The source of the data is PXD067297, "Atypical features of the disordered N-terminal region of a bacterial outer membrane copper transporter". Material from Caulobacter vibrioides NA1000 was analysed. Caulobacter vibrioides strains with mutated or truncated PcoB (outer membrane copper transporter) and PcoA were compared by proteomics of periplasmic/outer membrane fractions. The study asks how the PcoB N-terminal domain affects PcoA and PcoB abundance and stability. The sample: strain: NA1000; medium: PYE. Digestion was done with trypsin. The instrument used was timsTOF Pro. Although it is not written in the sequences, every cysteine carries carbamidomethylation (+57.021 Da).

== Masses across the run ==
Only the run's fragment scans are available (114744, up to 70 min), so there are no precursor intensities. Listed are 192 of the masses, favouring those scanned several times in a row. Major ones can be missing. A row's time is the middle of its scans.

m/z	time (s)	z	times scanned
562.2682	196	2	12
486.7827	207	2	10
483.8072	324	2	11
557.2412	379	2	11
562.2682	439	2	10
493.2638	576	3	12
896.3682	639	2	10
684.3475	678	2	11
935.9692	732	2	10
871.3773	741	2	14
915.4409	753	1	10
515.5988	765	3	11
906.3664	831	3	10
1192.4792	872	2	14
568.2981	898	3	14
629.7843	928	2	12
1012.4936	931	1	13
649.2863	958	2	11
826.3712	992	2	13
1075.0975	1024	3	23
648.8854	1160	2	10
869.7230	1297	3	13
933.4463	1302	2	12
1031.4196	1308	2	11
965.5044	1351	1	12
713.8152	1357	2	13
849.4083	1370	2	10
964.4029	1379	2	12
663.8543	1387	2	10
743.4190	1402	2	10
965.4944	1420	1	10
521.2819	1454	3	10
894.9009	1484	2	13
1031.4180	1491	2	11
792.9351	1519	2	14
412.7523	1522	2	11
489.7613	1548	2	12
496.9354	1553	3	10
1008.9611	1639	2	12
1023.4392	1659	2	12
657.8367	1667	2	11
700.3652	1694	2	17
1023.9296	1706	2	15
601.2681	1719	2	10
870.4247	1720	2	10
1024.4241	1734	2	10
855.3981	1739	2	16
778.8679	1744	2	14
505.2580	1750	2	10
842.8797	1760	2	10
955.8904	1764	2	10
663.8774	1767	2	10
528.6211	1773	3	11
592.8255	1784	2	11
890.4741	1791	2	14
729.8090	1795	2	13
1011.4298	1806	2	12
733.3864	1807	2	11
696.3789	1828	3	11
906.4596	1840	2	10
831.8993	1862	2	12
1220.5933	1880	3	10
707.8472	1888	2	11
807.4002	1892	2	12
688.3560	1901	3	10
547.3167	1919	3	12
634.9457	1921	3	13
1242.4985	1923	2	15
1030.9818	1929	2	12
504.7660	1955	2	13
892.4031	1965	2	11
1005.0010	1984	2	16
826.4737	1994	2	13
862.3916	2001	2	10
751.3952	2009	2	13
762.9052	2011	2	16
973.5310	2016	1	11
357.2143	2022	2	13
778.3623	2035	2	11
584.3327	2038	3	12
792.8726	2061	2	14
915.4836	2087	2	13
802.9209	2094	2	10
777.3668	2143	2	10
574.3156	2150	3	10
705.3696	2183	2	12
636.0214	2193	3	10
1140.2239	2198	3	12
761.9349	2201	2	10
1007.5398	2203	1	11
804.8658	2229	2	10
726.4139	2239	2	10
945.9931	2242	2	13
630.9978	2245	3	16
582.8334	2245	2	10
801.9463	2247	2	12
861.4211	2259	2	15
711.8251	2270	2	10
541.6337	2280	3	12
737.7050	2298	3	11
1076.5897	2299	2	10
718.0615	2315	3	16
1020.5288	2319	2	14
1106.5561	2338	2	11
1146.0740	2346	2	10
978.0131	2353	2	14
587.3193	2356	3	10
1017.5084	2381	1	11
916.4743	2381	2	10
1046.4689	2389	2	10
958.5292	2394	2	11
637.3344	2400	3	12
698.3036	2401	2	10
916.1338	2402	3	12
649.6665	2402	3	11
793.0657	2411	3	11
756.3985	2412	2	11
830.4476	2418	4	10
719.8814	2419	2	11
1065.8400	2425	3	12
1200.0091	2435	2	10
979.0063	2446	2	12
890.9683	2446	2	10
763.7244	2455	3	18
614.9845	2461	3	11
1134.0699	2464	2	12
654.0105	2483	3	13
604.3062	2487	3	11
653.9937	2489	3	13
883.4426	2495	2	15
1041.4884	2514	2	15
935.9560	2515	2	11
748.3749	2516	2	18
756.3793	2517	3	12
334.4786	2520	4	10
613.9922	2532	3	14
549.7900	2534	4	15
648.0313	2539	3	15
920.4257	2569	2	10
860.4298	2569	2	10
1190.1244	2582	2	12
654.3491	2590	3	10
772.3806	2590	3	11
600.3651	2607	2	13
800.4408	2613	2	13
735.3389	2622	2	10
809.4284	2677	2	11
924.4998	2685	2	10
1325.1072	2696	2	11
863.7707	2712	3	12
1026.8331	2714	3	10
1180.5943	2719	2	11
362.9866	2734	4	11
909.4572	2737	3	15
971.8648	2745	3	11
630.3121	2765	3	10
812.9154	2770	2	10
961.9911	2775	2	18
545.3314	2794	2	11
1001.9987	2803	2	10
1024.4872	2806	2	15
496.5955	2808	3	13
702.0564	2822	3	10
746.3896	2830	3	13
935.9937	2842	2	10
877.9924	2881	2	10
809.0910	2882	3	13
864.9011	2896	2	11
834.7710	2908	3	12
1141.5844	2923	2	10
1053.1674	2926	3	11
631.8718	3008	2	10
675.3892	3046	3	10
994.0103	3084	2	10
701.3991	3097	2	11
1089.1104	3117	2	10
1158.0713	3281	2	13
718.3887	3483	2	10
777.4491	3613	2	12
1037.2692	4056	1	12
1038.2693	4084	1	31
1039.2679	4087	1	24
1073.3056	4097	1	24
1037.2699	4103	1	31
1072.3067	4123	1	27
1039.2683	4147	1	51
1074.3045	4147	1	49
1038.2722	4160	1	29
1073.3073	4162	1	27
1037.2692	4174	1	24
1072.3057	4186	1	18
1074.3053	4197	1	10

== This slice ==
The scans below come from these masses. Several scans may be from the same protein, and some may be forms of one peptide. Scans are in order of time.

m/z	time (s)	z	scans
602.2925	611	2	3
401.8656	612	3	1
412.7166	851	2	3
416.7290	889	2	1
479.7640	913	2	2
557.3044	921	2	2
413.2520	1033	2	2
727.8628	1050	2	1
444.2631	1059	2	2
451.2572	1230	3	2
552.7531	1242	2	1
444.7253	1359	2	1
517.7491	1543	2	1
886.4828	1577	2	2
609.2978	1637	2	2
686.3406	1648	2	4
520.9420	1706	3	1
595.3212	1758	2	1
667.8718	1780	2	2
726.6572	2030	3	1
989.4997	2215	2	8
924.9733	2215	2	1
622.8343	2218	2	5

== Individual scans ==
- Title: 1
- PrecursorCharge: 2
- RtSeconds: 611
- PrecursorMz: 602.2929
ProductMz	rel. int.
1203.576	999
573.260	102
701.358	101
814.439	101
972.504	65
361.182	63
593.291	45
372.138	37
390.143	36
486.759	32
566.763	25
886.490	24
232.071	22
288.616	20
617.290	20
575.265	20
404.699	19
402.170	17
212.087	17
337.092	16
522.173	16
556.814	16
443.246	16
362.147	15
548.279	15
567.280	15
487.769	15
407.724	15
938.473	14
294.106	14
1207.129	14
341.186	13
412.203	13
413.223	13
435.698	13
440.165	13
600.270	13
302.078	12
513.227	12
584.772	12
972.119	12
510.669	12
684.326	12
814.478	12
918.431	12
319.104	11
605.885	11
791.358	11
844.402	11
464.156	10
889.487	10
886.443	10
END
Putative IDs: {"ACSAIKPDGER": 0.99}
From: Uncharacterized protein (CCNA_02913, A0A0H3CDE9)
Ion assignments: 1203.576 = p; 573.260 = y5; 701.358 = y6; 814.439 = y7; 972.504 = y9; 361.182 = y3; 593.291 = p-H2O++; 372.138 = b4-H2O; 390.143 = b4; 486.759 = y9++; 232.071 = b2; 443.246 = y8++; 362.147 = a4; 407.724 = y7++; 684.326 = y6-NH3; 319.104 = b3

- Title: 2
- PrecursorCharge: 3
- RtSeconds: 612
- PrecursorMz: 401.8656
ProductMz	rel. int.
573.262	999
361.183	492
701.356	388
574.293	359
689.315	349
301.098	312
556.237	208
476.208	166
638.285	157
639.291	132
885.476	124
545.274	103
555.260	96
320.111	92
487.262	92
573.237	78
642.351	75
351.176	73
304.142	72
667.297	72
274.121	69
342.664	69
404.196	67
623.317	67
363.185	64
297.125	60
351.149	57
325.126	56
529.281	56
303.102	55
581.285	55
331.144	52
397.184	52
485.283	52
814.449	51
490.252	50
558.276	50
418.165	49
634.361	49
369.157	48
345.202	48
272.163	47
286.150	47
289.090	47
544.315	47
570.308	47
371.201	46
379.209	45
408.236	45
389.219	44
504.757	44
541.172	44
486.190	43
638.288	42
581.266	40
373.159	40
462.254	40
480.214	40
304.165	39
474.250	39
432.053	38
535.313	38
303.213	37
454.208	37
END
The same neutral mass as scan 1, at another charge and at about the same time. Recurring here: scan 1's y3, y5, y6 and y7.
Putative IDs: {"ACSAIKPDGER": 0.99}
From: Uncharacterized protein (CCNA_02913, A0A0H3CDE9)
Ion assignments: 573.262 = y5; 361.183 = y3; 701.356 = y6; 301.098 = b3-H2O; 556.237 = y5-NH3; 476.208 = y4; 885.476 = y8; 342.664 = y6-NH3++; 814.449 = y7; 286.150 = y2-H2O; 304.165 = y2

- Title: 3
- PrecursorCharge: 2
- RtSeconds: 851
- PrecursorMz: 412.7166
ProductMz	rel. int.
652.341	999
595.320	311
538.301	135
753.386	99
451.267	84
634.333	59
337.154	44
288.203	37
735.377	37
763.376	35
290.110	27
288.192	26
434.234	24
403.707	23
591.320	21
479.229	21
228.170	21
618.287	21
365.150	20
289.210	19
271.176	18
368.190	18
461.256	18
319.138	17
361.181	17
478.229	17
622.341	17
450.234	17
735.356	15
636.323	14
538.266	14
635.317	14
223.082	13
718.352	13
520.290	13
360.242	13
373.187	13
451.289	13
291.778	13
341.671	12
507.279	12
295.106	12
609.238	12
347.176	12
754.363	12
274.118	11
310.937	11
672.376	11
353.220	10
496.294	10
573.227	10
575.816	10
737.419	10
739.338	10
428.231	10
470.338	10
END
Putative IDs: {"ATGGSYLR": 0.99}
From: Palmitoyl-protein thioesterase ABHD10, mitochondrial (CCNA_01105, A0A0H3C5J8)
Ion assignments: 652.341 = y6; 595.320 = y5; 538.301 = y4; 753.386 = y7; 451.267 = y3; 634.333 = y6-H2O; 288.203 = y2; 735.377 = y7-H2O; 403.707 = p-H2O++; 271.176 = y2-NH3; 368.190 = y7-H2O++; 635.317 = y6-NH3; 520.290 = y4-H2O

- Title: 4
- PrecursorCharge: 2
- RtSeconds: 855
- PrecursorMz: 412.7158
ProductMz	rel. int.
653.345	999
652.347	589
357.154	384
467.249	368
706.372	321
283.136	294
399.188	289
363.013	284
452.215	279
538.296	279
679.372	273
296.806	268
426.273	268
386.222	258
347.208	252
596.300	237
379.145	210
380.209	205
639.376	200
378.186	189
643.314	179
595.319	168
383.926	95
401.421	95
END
Same precursor as scan 3 and at about the same time. Recurring here: scan 3's y4, y5 and y6.
Putative IDs: {"ATGGSYLR": 0.90}
From: Palmitoyl-protein thioesterase ABHD10, mitochondrial (CCNA_01105, A0A0H3C5J8)
Ion assignments: 652.347 = y6; 538.296 = y4; 595.319 = y5

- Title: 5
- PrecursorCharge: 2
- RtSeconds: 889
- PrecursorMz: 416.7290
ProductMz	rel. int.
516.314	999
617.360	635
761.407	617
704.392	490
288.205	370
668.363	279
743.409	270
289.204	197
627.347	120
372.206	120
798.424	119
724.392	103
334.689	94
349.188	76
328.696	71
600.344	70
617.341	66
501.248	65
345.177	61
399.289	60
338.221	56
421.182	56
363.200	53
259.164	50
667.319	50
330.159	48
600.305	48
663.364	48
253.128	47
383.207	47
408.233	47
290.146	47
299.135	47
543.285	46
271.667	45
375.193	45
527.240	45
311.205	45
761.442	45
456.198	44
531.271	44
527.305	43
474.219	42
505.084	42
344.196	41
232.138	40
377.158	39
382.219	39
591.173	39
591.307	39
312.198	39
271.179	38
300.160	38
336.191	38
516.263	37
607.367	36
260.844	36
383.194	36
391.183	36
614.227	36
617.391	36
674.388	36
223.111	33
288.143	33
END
Putative IDs: {"AGSTVEIR": 0.90}
From: Uncharacterized protein (CCNA_02913, A0A0H3CDE9)
Ion assignments: 516.314 = y4; 617.360 = y5; 761.407 = y7; 704.392 = y6; 288.205 = y2; 743.409 = y7-H2O; 372.206 = y7-H2O++; 345.177 = internal GSTV; 299.135 = b4-H2O; 527.240 = b6-H2O; 271.179 = y2-NH3

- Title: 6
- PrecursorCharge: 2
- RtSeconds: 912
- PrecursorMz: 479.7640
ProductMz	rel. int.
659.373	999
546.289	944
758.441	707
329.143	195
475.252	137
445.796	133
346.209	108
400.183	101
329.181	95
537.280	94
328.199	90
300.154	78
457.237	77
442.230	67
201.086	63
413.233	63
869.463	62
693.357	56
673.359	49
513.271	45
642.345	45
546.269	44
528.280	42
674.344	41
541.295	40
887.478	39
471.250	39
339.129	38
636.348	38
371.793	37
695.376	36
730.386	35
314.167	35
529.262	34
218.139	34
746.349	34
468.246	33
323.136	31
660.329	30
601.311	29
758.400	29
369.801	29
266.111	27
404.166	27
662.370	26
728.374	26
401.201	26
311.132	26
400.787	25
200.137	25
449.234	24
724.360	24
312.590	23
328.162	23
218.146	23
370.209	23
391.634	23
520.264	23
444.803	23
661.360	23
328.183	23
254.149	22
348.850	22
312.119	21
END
Putative IDs: {"AEVLAEQAK": 0.99}
From: Palmitoyl-protein thioesterase ABHD10, mitochondrial (CCNA_01105, A0A0H3C5J8)
Ion assignments: 659.373 = y6; 546.289 = y5; 758.441 = y7; 329.143 = internal AEQ; 475.252 = y4; 346.209 = y3; 400.183 = internal AEQA; 329.181 = y3-NH3; 328.199 = y3-H2O; 300.154 = b3; 457.237 = y4-H2O; 442.230 = internal LAEQ; 201.086 = b2; 413.233 = b4; 869.463 = y8-H2O; 642.345 = y6-NH3; 528.280 = y5-H2O; 887.478 = y8; 471.250 = p-NH3++; 529.262 = y5-NH3; 200.137 = y2-H2O; 724.360 = b7-NH3; 218.146 = y2

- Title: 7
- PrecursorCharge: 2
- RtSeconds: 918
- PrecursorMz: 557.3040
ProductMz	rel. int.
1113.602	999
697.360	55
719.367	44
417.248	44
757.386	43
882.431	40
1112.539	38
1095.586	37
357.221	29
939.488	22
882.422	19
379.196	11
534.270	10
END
Putative IDs: {"LSRPQDLER": 0.90}
From: Palmitoyl-protein thioesterase ABHD10, mitochondrial (CCNA_01105, A0A0H3C5J8)
Ion assignments: 1113.602 = p; 697.360 = b6; 417.248 = y3; 757.386 = y6; 357.221 = b3; 939.488 = b8; 379.196 = y6++

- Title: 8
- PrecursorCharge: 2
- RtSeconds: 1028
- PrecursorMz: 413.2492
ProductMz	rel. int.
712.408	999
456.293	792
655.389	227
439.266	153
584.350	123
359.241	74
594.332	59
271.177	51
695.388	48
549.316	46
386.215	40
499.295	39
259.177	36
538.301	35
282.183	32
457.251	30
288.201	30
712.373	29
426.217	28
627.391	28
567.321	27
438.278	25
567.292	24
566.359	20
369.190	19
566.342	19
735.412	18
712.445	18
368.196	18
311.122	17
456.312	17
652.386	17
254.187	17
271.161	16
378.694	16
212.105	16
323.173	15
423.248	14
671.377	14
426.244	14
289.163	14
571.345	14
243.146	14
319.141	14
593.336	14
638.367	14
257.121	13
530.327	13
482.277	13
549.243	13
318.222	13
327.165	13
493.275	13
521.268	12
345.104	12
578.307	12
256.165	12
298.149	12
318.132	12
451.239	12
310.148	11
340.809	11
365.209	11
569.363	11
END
Putative IDs: {"IGAQPAIR": 0.99}
From: Uncharacterized protein (CCNA_02913, A0A0H3CDE9)
Ion assignments: 712.408 = y7; 456.293 = y4; 655.389 = y6; 439.266 = y4-NH3; 584.350 = y5; 359.241 = y3; 271.177 = y2-NH3; 695.388 = y7-NH3; 538.301 = b6; 282.183 = internal PAI; 288.201 = y2; 567.321 = y5-NH3; 368.196 = internal AQPA; 638.367 = y6-NH3; 521.268 = b6-NH3

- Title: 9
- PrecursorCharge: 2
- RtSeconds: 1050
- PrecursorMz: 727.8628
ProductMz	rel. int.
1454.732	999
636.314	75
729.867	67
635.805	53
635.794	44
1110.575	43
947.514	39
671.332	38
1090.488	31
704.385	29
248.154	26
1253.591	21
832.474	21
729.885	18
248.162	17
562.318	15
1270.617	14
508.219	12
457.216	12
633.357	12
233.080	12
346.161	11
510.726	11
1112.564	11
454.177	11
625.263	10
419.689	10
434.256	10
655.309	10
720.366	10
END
Putative IDs: {"LACYDKAAQSVTK": 0.90}
From: Uncharacterized protein (CCNA_02913, A0A0H3CDE9)
Ion assignments: 1454.732 = p; 635.805 = y11++; 1110.575 = y10; 947.514 = y9; 671.332 = y12++; 1090.488 = b10-H2O; 704.385 = y7; 1253.591 = y11-NH3; 832.474 = y8; 248.162 = y2; 562.318 = y5; 1270.617 = y11; 508.219 = b4; 633.357 = y6; 434.256 = y4

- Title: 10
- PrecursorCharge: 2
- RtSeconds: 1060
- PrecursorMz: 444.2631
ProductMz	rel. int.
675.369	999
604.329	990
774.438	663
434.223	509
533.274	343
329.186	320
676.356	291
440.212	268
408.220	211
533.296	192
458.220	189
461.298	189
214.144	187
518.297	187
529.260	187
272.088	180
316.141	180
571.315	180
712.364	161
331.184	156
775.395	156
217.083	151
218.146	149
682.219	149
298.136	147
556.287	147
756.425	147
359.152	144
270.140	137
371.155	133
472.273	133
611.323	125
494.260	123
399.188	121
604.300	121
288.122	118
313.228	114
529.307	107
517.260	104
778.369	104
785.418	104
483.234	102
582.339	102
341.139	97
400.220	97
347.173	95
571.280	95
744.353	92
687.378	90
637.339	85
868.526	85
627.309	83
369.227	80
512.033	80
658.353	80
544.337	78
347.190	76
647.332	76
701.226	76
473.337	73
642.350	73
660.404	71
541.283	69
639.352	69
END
Putative IDs: {"LVAAVSEAK": 0.99}
From: Palmitoyl-protein thioesterase ABHD10, mitochondrial (CCNA_01105, A0A0H3C5J8)
Ion assignments: 675.369 = y7; 604.329 = y6; 774.438 = y8; 434.223 = y4; 329.186 = y3-H2O; 533.296 = y5; 218.146 = y2; 756.425 = y8-H2O; 658.353 = y7-NH3; 347.190 = y3

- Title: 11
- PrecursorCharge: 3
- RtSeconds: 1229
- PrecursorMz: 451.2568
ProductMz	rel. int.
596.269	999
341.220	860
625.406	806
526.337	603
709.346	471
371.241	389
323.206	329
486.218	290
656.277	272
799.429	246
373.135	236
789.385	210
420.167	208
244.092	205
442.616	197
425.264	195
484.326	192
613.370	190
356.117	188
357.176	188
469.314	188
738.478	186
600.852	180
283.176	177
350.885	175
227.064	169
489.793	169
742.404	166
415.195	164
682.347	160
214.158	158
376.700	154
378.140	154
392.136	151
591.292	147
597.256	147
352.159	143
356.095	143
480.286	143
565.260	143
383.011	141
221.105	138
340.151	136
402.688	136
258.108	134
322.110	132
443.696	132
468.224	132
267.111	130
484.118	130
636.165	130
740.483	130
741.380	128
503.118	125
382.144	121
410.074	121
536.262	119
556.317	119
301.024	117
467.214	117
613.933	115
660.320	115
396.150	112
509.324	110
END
Putative IDs: {"QIDQEIVGKPPK": 0.99}
From: Uncharacterized protein (CCNA_02913, A0A0H3CDE9)
Ion assignments: 596.269 = b5-H2O; 341.220 = y3; 625.406 = y6; 526.337 = y5; 709.346 = b6-H2O; 323.206 = y3-H2O; 486.218 = internal IDQE; 373.135 = internal DQE; 425.264 = y8-H2O++; 357.176 = b3; 469.314 = y4; 738.478 = y7; 283.176 = internal GKP; 489.793 = y9-NH3++; 214.158 = a2; 597.256 = b5-NH3; 340.151 = b3-NH3
Probable second peptide in the scan: TGEELPVR, charge 2, m/z 450.74; its peaks: 371.241 = y3; 484.326 = y4; 613.370 = y5; 799.429 = y7

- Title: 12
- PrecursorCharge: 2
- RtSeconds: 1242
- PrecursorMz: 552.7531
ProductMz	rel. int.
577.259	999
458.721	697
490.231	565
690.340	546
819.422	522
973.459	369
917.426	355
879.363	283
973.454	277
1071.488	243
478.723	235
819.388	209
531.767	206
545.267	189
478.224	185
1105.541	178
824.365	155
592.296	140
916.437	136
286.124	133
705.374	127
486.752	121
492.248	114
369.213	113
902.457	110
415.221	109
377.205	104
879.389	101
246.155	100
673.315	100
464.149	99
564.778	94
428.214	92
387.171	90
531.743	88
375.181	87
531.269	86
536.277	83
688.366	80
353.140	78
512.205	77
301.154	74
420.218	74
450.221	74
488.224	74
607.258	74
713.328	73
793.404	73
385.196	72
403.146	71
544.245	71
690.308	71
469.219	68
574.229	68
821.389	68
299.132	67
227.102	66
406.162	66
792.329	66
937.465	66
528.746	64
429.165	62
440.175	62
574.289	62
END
Putative IDs: {"MGPELSDEAR": 0.99}
From: Palmitoyl-protein thioesterase ABHD10, mitochondrial (CCNA_01105, A0A0H3C5J8)
Ion assignments: 577.259 = y5; 458.721 = y8++; 490.231 = y4; 690.340 = y6; 973.459 = y9; 478.723 = y9-NH3++; 819.388 = y7; 478.224 = y9-H2O++; 916.437 = y8; 286.124 = b3; 246.155 = y2; 673.315 = y6-NH3; 403.146 = internal SDEA; 544.245 = p-NH3++; 227.102 = internal PE

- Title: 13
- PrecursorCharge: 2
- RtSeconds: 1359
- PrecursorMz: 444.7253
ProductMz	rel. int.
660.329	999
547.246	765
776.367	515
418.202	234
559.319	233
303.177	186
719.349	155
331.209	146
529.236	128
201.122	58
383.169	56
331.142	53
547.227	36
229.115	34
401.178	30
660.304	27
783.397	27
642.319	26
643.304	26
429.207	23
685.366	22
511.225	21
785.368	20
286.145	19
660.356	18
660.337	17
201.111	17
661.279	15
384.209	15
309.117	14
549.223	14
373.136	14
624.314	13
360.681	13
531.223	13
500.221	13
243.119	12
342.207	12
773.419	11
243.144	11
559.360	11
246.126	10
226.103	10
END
Putative IDs: {"DLLEDGAR": 0.99}
From: Palmitoyl-protein thioesterase ABHD10, mitochondrial (CCNA_01105, A0A0H3C5J8)
Ion assignments: 660.329 = y6; 547.246 = y5; 418.202 = y4; 303.177 = y3; 529.236 = y5-H2O; 201.122 = a2; 229.115 = b2; 401.178 = y4-NH3; 642.319 = y6-H2O; 643.304 = b6; 286.145 = y3-NH3; 373.136 = internal EDGA; 342.207 = b3; 773.419 = y7

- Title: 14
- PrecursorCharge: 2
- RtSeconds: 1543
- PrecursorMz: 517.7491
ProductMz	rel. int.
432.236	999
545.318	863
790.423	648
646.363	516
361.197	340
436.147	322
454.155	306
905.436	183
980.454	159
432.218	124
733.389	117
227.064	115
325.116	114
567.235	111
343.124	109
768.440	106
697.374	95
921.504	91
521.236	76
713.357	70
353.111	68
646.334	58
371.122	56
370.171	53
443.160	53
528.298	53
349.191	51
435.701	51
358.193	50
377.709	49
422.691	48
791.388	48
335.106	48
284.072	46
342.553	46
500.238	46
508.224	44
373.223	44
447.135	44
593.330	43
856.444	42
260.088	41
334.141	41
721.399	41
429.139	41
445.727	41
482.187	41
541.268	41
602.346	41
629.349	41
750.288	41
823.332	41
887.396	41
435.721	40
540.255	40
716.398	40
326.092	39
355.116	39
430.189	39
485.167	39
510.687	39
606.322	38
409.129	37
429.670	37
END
Putative IDs: {"EDGSTLAWR": 0.99}
From: Palmitoyl-protein thioesterase ABHD10, mitochondrial (CCNA_01105, A0A0H3C5J8)
Ion assignments: 432.236 = y3; 545.318 = y4; 790.423 = y7; 646.363 = y5; 361.197 = y2; 905.436 = y8; 733.389 = y6; 227.064 = b2-H2O; 371.122 = b4-H2O; 528.298 = y4-NH3; 358.193 = y6-H2O++; 260.088 = internal DGS; 629.349 = y5-NH3

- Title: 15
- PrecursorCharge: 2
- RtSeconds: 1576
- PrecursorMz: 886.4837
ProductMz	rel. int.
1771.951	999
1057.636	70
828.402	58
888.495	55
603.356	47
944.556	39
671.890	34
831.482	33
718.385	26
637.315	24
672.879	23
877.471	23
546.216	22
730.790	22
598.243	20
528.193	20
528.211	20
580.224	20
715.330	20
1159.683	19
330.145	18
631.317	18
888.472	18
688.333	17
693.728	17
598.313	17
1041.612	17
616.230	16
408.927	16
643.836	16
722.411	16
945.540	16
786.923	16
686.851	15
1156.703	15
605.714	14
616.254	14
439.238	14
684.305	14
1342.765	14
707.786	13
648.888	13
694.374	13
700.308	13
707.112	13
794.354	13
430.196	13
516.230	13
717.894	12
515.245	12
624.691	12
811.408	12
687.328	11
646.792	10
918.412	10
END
Putative IDs: {"AQETGEVIIIDKQTAR": 0.99}
From: Uncharacterized protein (CCNA_02913, A0A0H3CDE9)
Ion assignments: 1771.951 = p; 1057.636 = y9; 828.402 = b8; 603.356 = y5; 944.556 = y8; 671.890 = y12++; 831.482 = y7; 718.385 = y6; 877.471 = p-H2O++; 598.243 = b6-H2O; 715.330 = b7; 722.411 = y13++; 786.923 = y14++; 1156.703 = y10; 616.254 = b6; 1342.765 = y12; 430.196 = b4; 687.328 = a7

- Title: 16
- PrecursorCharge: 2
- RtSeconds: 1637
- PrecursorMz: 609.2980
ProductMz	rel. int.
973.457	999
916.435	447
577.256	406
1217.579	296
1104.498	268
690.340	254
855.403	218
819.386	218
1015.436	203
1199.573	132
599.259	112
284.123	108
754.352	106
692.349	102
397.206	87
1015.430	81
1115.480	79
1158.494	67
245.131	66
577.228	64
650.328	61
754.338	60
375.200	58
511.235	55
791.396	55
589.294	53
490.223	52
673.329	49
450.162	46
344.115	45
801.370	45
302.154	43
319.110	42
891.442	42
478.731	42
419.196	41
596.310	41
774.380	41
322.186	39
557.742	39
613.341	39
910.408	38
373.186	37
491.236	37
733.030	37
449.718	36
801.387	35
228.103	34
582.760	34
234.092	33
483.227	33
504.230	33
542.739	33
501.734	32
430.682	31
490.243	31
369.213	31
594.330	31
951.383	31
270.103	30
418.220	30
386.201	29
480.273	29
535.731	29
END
Compared with scan 12, this peptide measures about 113.09 Da heavier. The peaks in common include that scan's y4, y5, y6, y7, y8 and y9.
Putative IDs: {"LMGPELSDEAR": 0.99}
From: Palmitoyl-protein thioesterase ABHD10, mitochondrial (CCNA_01105, A0A0H3C5J8)
Ion assignments: 973.457 = y9; 916.435 = y8; 577.256 = y5; 1217.579 = p; 1104.498 = y10; 690.340 = y6; 819.386 = y7; 284.123 = internal GPE; 397.206 = internal GPEL; 245.131 = b2; 375.200 = y3; 490.223 = y4; 801.370 = y7-H2O; 302.154 = b3; 449.718 = y8-H2O++

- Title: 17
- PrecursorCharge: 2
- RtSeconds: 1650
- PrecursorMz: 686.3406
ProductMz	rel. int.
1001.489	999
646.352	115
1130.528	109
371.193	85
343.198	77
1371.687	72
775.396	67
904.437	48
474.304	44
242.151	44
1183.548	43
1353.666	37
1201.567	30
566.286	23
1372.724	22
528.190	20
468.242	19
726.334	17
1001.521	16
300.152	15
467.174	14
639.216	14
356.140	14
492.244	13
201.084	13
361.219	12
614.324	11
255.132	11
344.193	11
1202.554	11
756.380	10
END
Putative IDs: {"GLAEPEEGDLVSR": 0.99}
From: Palmitoyl-protein thioesterase ABHD10, mitochondrial (CCNA_01105, A0A0H3C5J8)
Ion assignments: 1001.489 = y9; 646.352 = y6; 1130.528 = y10; 371.193 = b4; 343.198 = a4; 775.396 = y7; 904.437 = y8; 474.304 = y4; 242.151 = b3; 1183.548 = y11-H2O; 1201.567 = y11; 528.190 = internal PEEGD; 468.242 = b5; 726.334 = b7; 492.244 = y9-H2O++; 361.219 = y3; 344.193 = y3-NH3

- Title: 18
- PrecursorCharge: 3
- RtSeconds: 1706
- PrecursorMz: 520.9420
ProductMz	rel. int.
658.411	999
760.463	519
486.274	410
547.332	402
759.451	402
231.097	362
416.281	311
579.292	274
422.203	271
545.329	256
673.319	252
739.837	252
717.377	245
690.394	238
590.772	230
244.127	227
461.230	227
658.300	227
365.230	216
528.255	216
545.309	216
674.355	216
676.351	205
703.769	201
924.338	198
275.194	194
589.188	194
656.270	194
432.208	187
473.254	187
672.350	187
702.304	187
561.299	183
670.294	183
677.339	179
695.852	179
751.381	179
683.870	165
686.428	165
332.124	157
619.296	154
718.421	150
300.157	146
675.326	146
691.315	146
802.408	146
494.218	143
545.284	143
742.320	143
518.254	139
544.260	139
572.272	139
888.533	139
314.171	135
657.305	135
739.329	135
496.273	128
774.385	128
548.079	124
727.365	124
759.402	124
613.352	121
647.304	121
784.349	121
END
Putative IDs: {"GADKAETETLEAVVK": 0.90}
From: Uncharacterized protein (CCNA_02913, A0A0H3CDE9)
Ion assignments: 658.411 = y6; 486.274 = y9-H2O++; 759.451 = y7; 416.281 = y4; 545.329 = y5; 673.319 = b7; 300.157 = internal EAV; 572.272 = b6; 314.171 = internal LEA; 784.349 = b8-H2O

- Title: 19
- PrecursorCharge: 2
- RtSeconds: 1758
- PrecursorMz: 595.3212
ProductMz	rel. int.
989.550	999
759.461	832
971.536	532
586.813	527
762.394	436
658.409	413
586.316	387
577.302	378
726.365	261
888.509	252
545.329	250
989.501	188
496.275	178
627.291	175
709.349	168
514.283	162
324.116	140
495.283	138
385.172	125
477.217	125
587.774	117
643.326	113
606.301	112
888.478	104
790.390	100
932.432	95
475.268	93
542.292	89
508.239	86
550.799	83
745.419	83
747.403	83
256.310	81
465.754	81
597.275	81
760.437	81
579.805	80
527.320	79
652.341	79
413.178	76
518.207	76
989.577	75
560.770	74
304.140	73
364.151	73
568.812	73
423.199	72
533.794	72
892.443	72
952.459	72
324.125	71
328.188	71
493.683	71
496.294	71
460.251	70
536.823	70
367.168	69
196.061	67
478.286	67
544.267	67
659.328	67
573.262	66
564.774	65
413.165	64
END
Relative to scan 18, the neutral mass is about 371.18 Da lighter. The peaks in common include scan 18's y5, y6 and y7.
Putative IDs: {"AETETLEAVVK": 0.99}
From: Uncharacterized protein (CCNA_02913, A0A0H3CDE9)
Ion assignments: 989.550 = y9; 759.461 = y7; 971.536 = y9-H2O; 586.813 = p-NH3++; 658.409 = y6; 586.316 = p-H2O++; 888.509 = y8; 545.329 = y5; 627.291 = b6-H2O; 495.283 = y9++; 550.799 = y10-H2O++; 527.320 = y5-H2O; 413.165 = b4-H2O

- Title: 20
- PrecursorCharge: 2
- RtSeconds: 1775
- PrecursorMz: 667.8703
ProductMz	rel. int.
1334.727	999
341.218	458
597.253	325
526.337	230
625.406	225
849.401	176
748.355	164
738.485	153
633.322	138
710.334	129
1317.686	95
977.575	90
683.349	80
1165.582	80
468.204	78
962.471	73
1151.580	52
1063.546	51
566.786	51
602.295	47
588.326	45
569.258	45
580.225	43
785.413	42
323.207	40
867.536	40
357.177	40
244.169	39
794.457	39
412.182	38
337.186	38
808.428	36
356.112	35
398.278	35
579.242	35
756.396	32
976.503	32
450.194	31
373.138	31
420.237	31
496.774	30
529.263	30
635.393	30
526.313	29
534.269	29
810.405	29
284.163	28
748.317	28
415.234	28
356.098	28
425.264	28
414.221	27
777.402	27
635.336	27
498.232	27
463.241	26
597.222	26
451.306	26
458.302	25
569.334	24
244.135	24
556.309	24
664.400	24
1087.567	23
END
Relative to scan 11, the neutral mass is about 17.02 Da lighter. The peaks in common include that scan's y3, y5, y6 and y7.
Putative IDs: {"(-17.03)-QIDQEIVGKPPK": 0.99}
From: Uncharacterized protein (CCNA_02913, A0A0H3CDE9)
Ion assignments: 1334.727 = p; 341.218 = y3; 597.253 = b5; 526.337 = y5; 625.406 = y6; 849.401 = b8-NH3; 738.485 = y7; 710.334 = b6; 977.575 = y9-H2O; 468.204 = b4; 569.258 = a5; 580.225 = b5-NH3; 323.207 = y3-H2O; 867.536 = y8; 357.177 = internal IDQ; 244.169 = y2; 398.278 = internal IVGK; 579.242 = b5-H2O; 976.503 = b9-H2O; 450.194 = b4-H2O; 373.138 = internal DQE; 425.264 = y8-H2O++; 451.306 = y4-H2O

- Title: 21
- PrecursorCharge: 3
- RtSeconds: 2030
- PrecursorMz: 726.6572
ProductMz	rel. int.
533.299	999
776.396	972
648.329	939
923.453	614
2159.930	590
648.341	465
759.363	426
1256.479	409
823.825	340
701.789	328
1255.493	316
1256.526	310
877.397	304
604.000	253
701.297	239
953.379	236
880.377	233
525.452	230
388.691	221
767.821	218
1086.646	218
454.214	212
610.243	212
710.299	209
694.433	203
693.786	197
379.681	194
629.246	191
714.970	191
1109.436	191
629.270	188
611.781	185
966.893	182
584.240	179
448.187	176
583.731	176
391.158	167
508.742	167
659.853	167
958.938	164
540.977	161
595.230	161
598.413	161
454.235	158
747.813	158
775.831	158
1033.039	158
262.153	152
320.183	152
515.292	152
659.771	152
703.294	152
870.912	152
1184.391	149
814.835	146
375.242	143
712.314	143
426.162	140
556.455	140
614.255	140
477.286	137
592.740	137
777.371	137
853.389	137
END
Putative IDs: {"FDYFGHGESSGAFQDGTISR": 0.90}
From: Palmitoyl-protein thioesterase ABHD10, mitochondrial (CCNA_01105, A0A0H3C5J8)
Ion assignments: 533.299 = y5; 776.396 = y7; 648.329 = y6; 923.453 = y8; 759.363 = y7-NH3; 701.789 = b13++; 1255.493 = b12; 953.379 = b8; 388.691 = y7++; 1109.436 = b10-H2O; 583.731 = b11-H2O++; 391.158 = internal FQD; 262.153 = y2; 515.292 = y5-H2O; 375.242 = y3; 426.162 = b3; 592.740 = b11++

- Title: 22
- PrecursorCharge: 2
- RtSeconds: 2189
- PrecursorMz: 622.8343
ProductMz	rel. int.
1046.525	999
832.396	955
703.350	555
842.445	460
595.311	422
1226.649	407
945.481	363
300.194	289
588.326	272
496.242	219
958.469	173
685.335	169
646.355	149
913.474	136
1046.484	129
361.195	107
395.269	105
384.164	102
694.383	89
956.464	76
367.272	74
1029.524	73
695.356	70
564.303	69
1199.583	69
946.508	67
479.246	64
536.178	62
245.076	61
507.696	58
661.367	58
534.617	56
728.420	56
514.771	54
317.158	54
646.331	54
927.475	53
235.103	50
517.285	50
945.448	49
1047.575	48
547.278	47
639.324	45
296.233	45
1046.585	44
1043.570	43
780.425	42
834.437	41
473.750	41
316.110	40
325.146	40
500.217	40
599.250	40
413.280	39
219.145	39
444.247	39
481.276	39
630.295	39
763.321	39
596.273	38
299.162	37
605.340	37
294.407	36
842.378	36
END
Putative IDs: {"VVTLEDGAVWR": 0.99}
From: Uncharacterized protein (CCNA_02913, A0A0H3CDE9)
Ion assignments: 1046.525 = y9; 832.396 = y7; 703.350 = y6; 945.481 = y8; 300.194 = b3; 588.326 = y5; 685.335 = y6-H2O; 361.195 = y2; 395.269 = b4-H2O; 564.303 = y10-H2O++; 245.076 = internal ED; 514.771 = y9-H2O++; 927.475 = y8-H2O; 639.324 = b6-H2O; 413.280 = b4

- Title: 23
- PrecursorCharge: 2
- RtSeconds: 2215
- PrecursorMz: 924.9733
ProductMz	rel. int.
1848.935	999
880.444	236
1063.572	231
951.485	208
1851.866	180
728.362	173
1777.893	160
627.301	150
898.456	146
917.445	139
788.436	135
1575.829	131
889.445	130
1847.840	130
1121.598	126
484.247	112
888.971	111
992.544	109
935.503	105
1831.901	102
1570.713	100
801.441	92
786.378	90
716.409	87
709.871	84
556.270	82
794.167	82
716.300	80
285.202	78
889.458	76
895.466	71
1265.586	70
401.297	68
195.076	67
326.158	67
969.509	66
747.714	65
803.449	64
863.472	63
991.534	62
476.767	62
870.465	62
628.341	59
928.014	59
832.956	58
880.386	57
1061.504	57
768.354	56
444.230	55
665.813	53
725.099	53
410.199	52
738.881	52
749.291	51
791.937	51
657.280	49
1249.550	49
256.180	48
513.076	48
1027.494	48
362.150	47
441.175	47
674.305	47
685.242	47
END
Putative IDs: {"NAAGLEATGIAPRPPAIDD": 0.75}
From: Palmitoyl-protein thioesterase ABHD10, mitochondrial (CCNA_01105, A0A0H3C5J8), if the peptide is right
Ion assignments: 1848.935 = p; 880.444 = y8; 951.485 = y9; 728.362 = b8; 627.301 = b7; 898.456 = b10; 1575.829 = y16-NH3; 1121.598 = y11; 556.270 = b6; 969.509 = b11; 870.465 = a10; 768.354 = b9-NH3; 410.199 = b5-NH3; 791.937 = b17-H2O++; 362.150 = y3

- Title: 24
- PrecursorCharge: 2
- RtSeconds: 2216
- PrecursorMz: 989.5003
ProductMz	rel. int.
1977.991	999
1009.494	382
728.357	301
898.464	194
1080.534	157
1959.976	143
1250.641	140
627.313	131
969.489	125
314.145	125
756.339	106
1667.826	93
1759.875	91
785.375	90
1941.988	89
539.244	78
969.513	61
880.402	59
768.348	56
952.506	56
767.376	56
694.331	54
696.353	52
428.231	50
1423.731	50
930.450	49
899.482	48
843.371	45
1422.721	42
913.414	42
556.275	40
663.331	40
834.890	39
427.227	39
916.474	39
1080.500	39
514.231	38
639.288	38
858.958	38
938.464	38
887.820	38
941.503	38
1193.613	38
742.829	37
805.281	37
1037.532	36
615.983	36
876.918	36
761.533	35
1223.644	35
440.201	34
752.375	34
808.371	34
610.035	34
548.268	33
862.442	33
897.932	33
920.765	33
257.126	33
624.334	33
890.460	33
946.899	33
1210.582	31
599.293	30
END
Putative IDs: {"NAAGLEATGIAPRPPAIDDE": 0.99}
From: Palmitoyl-protein thioesterase ABHD10, mitochondrial (CCNA_01105, A0A0H3C5J8)
Ion assignments: 1977.991 = p; 1009.494 = y9; 728.357 = b8; 898.464 = b10; 1080.534 = y10; 1250.641 = y12; 627.313 = b7; 969.489 = b11; 314.145 = b4; 756.339 = y7; 785.375 = b9; 539.244 = b6-NH3; 768.348 = b9-NH3; 767.376 = b9-H2O; 1423.731 = y14 M+1; 1422.721 = y14; 556.275 = b6; 427.227 = b5; 941.503 = a11; 1193.613 = y11; 257.126 = b3

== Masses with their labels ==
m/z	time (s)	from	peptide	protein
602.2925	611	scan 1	ACSAIKPDGER	Uncharacterized protein (A0A0H3CDE9)
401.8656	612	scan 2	ACSAIKPDGER	Uncharacterized protein (A0A0H3CDE9)
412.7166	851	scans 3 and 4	ATGGSYLR	Palmitoyl-protein thioesterase ABHD10, mitochondrial (A0A0H3C5J8)
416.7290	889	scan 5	AGSTVEIR	Uncharacterized protein (A0A0H3CDE9)
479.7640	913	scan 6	AEVLAEQAK	Palmitoyl-protein thioesterase ABHD10, mitochondrial (A0A0H3C5J8)
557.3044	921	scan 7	LSRPQDLER	Palmitoyl-protein thioesterase ABHD10, mitochondrial (A0A0H3C5J8)
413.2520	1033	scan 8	IGAQPAIR	Uncharacterized protein (A0A0H3CDE9)
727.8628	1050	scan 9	LACYDKAAQSVTK	Uncharacterized protein (A0A0H3CDE9)
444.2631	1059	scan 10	LVAAVSEAK	Palmitoyl-protein thioesterase ABHD10, mitochondrial (A0A0H3C5J8)
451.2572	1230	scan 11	QIDQEIVGKPPK	Uncharacterized protein (A0A0H3CDE9)
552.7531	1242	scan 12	MGPELSDEAR	Palmitoyl-protein thioesterase ABHD10, mitochondrial (A0A0H3C5J8)
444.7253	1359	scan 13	DLLEDGAR	Palmitoyl-protein thioesterase ABHD10, mitochondrial (A0A0H3C5J8)
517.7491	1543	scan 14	EDGSTLAWR	Palmitoyl-protein thioesterase ABHD10, mitochondrial (A0A0H3C5J8)
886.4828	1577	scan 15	AQETGEVIIIDKQTAR	Uncharacterized protein (A0A0H3CDE9)
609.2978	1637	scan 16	LMGPELSDEAR	Palmitoyl-protein thioesterase ABHD10, mitochondrial (A0A0H3C5J8)
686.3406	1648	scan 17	GLAEPEEGDLVSR	Palmitoyl-protein thioesterase ABHD10, mitochondrial (A0A0H3C5J8)
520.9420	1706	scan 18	GADKAETETLEAVVK	Uncharacterized protein (A0A0H3CDE9)
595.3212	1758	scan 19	AETETLEAVVK	Uncharacterized protein (A0A0H3CDE9)
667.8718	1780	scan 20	(-17.03)-QIDQEIVGKPPK	Uncharacterized protein (A0A0H3CDE9)
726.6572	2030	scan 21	FDYFGHGESSGAFQDGTISR	Palmitoyl-protein thioesterase ABHD10, mitochondrial (A0A0H3C5J8)
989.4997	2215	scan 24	NAAGLEATGIAPRPPAIDDE	Palmitoyl-protein thioesterase ABHD10, mitochondrial (A0A0H3C5J8)
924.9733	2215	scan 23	NAAGLEATGIAPRPPAIDD (uncertain)	Palmitoyl-protein thioesterase ABHD10, mitochondrial (A0A0H3C5J8), if the peptide is right
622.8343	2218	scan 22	VVTLEDGAVWR	Uncharacterized protein (A0A0H3CDE9)

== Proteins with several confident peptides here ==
- Scans 1, 2, 5, 8, 9, 11, 15, 18, 19, 20 and 22: 9 peptides of Uncharacterized protein (CCNA_02913, A0A0H3CDE9). These scans cover residues 43-82, 102-116, 127-157 and 168-175 of its 185 residues.
- Scans 3, 4, 6, 7, 10, 12, 13, 14, 16, 17, 21 and 24: 11 peptides of Palmitoyl-protein thioesterase ABHD10, mitochondrial (CCNA_01105, A0A0H3C5J8). These scans cover residues 11-19, 43-79, 135-145, 170-177, 231-261 and 271-290 of its 290 residues. Scan 23 may belong here too.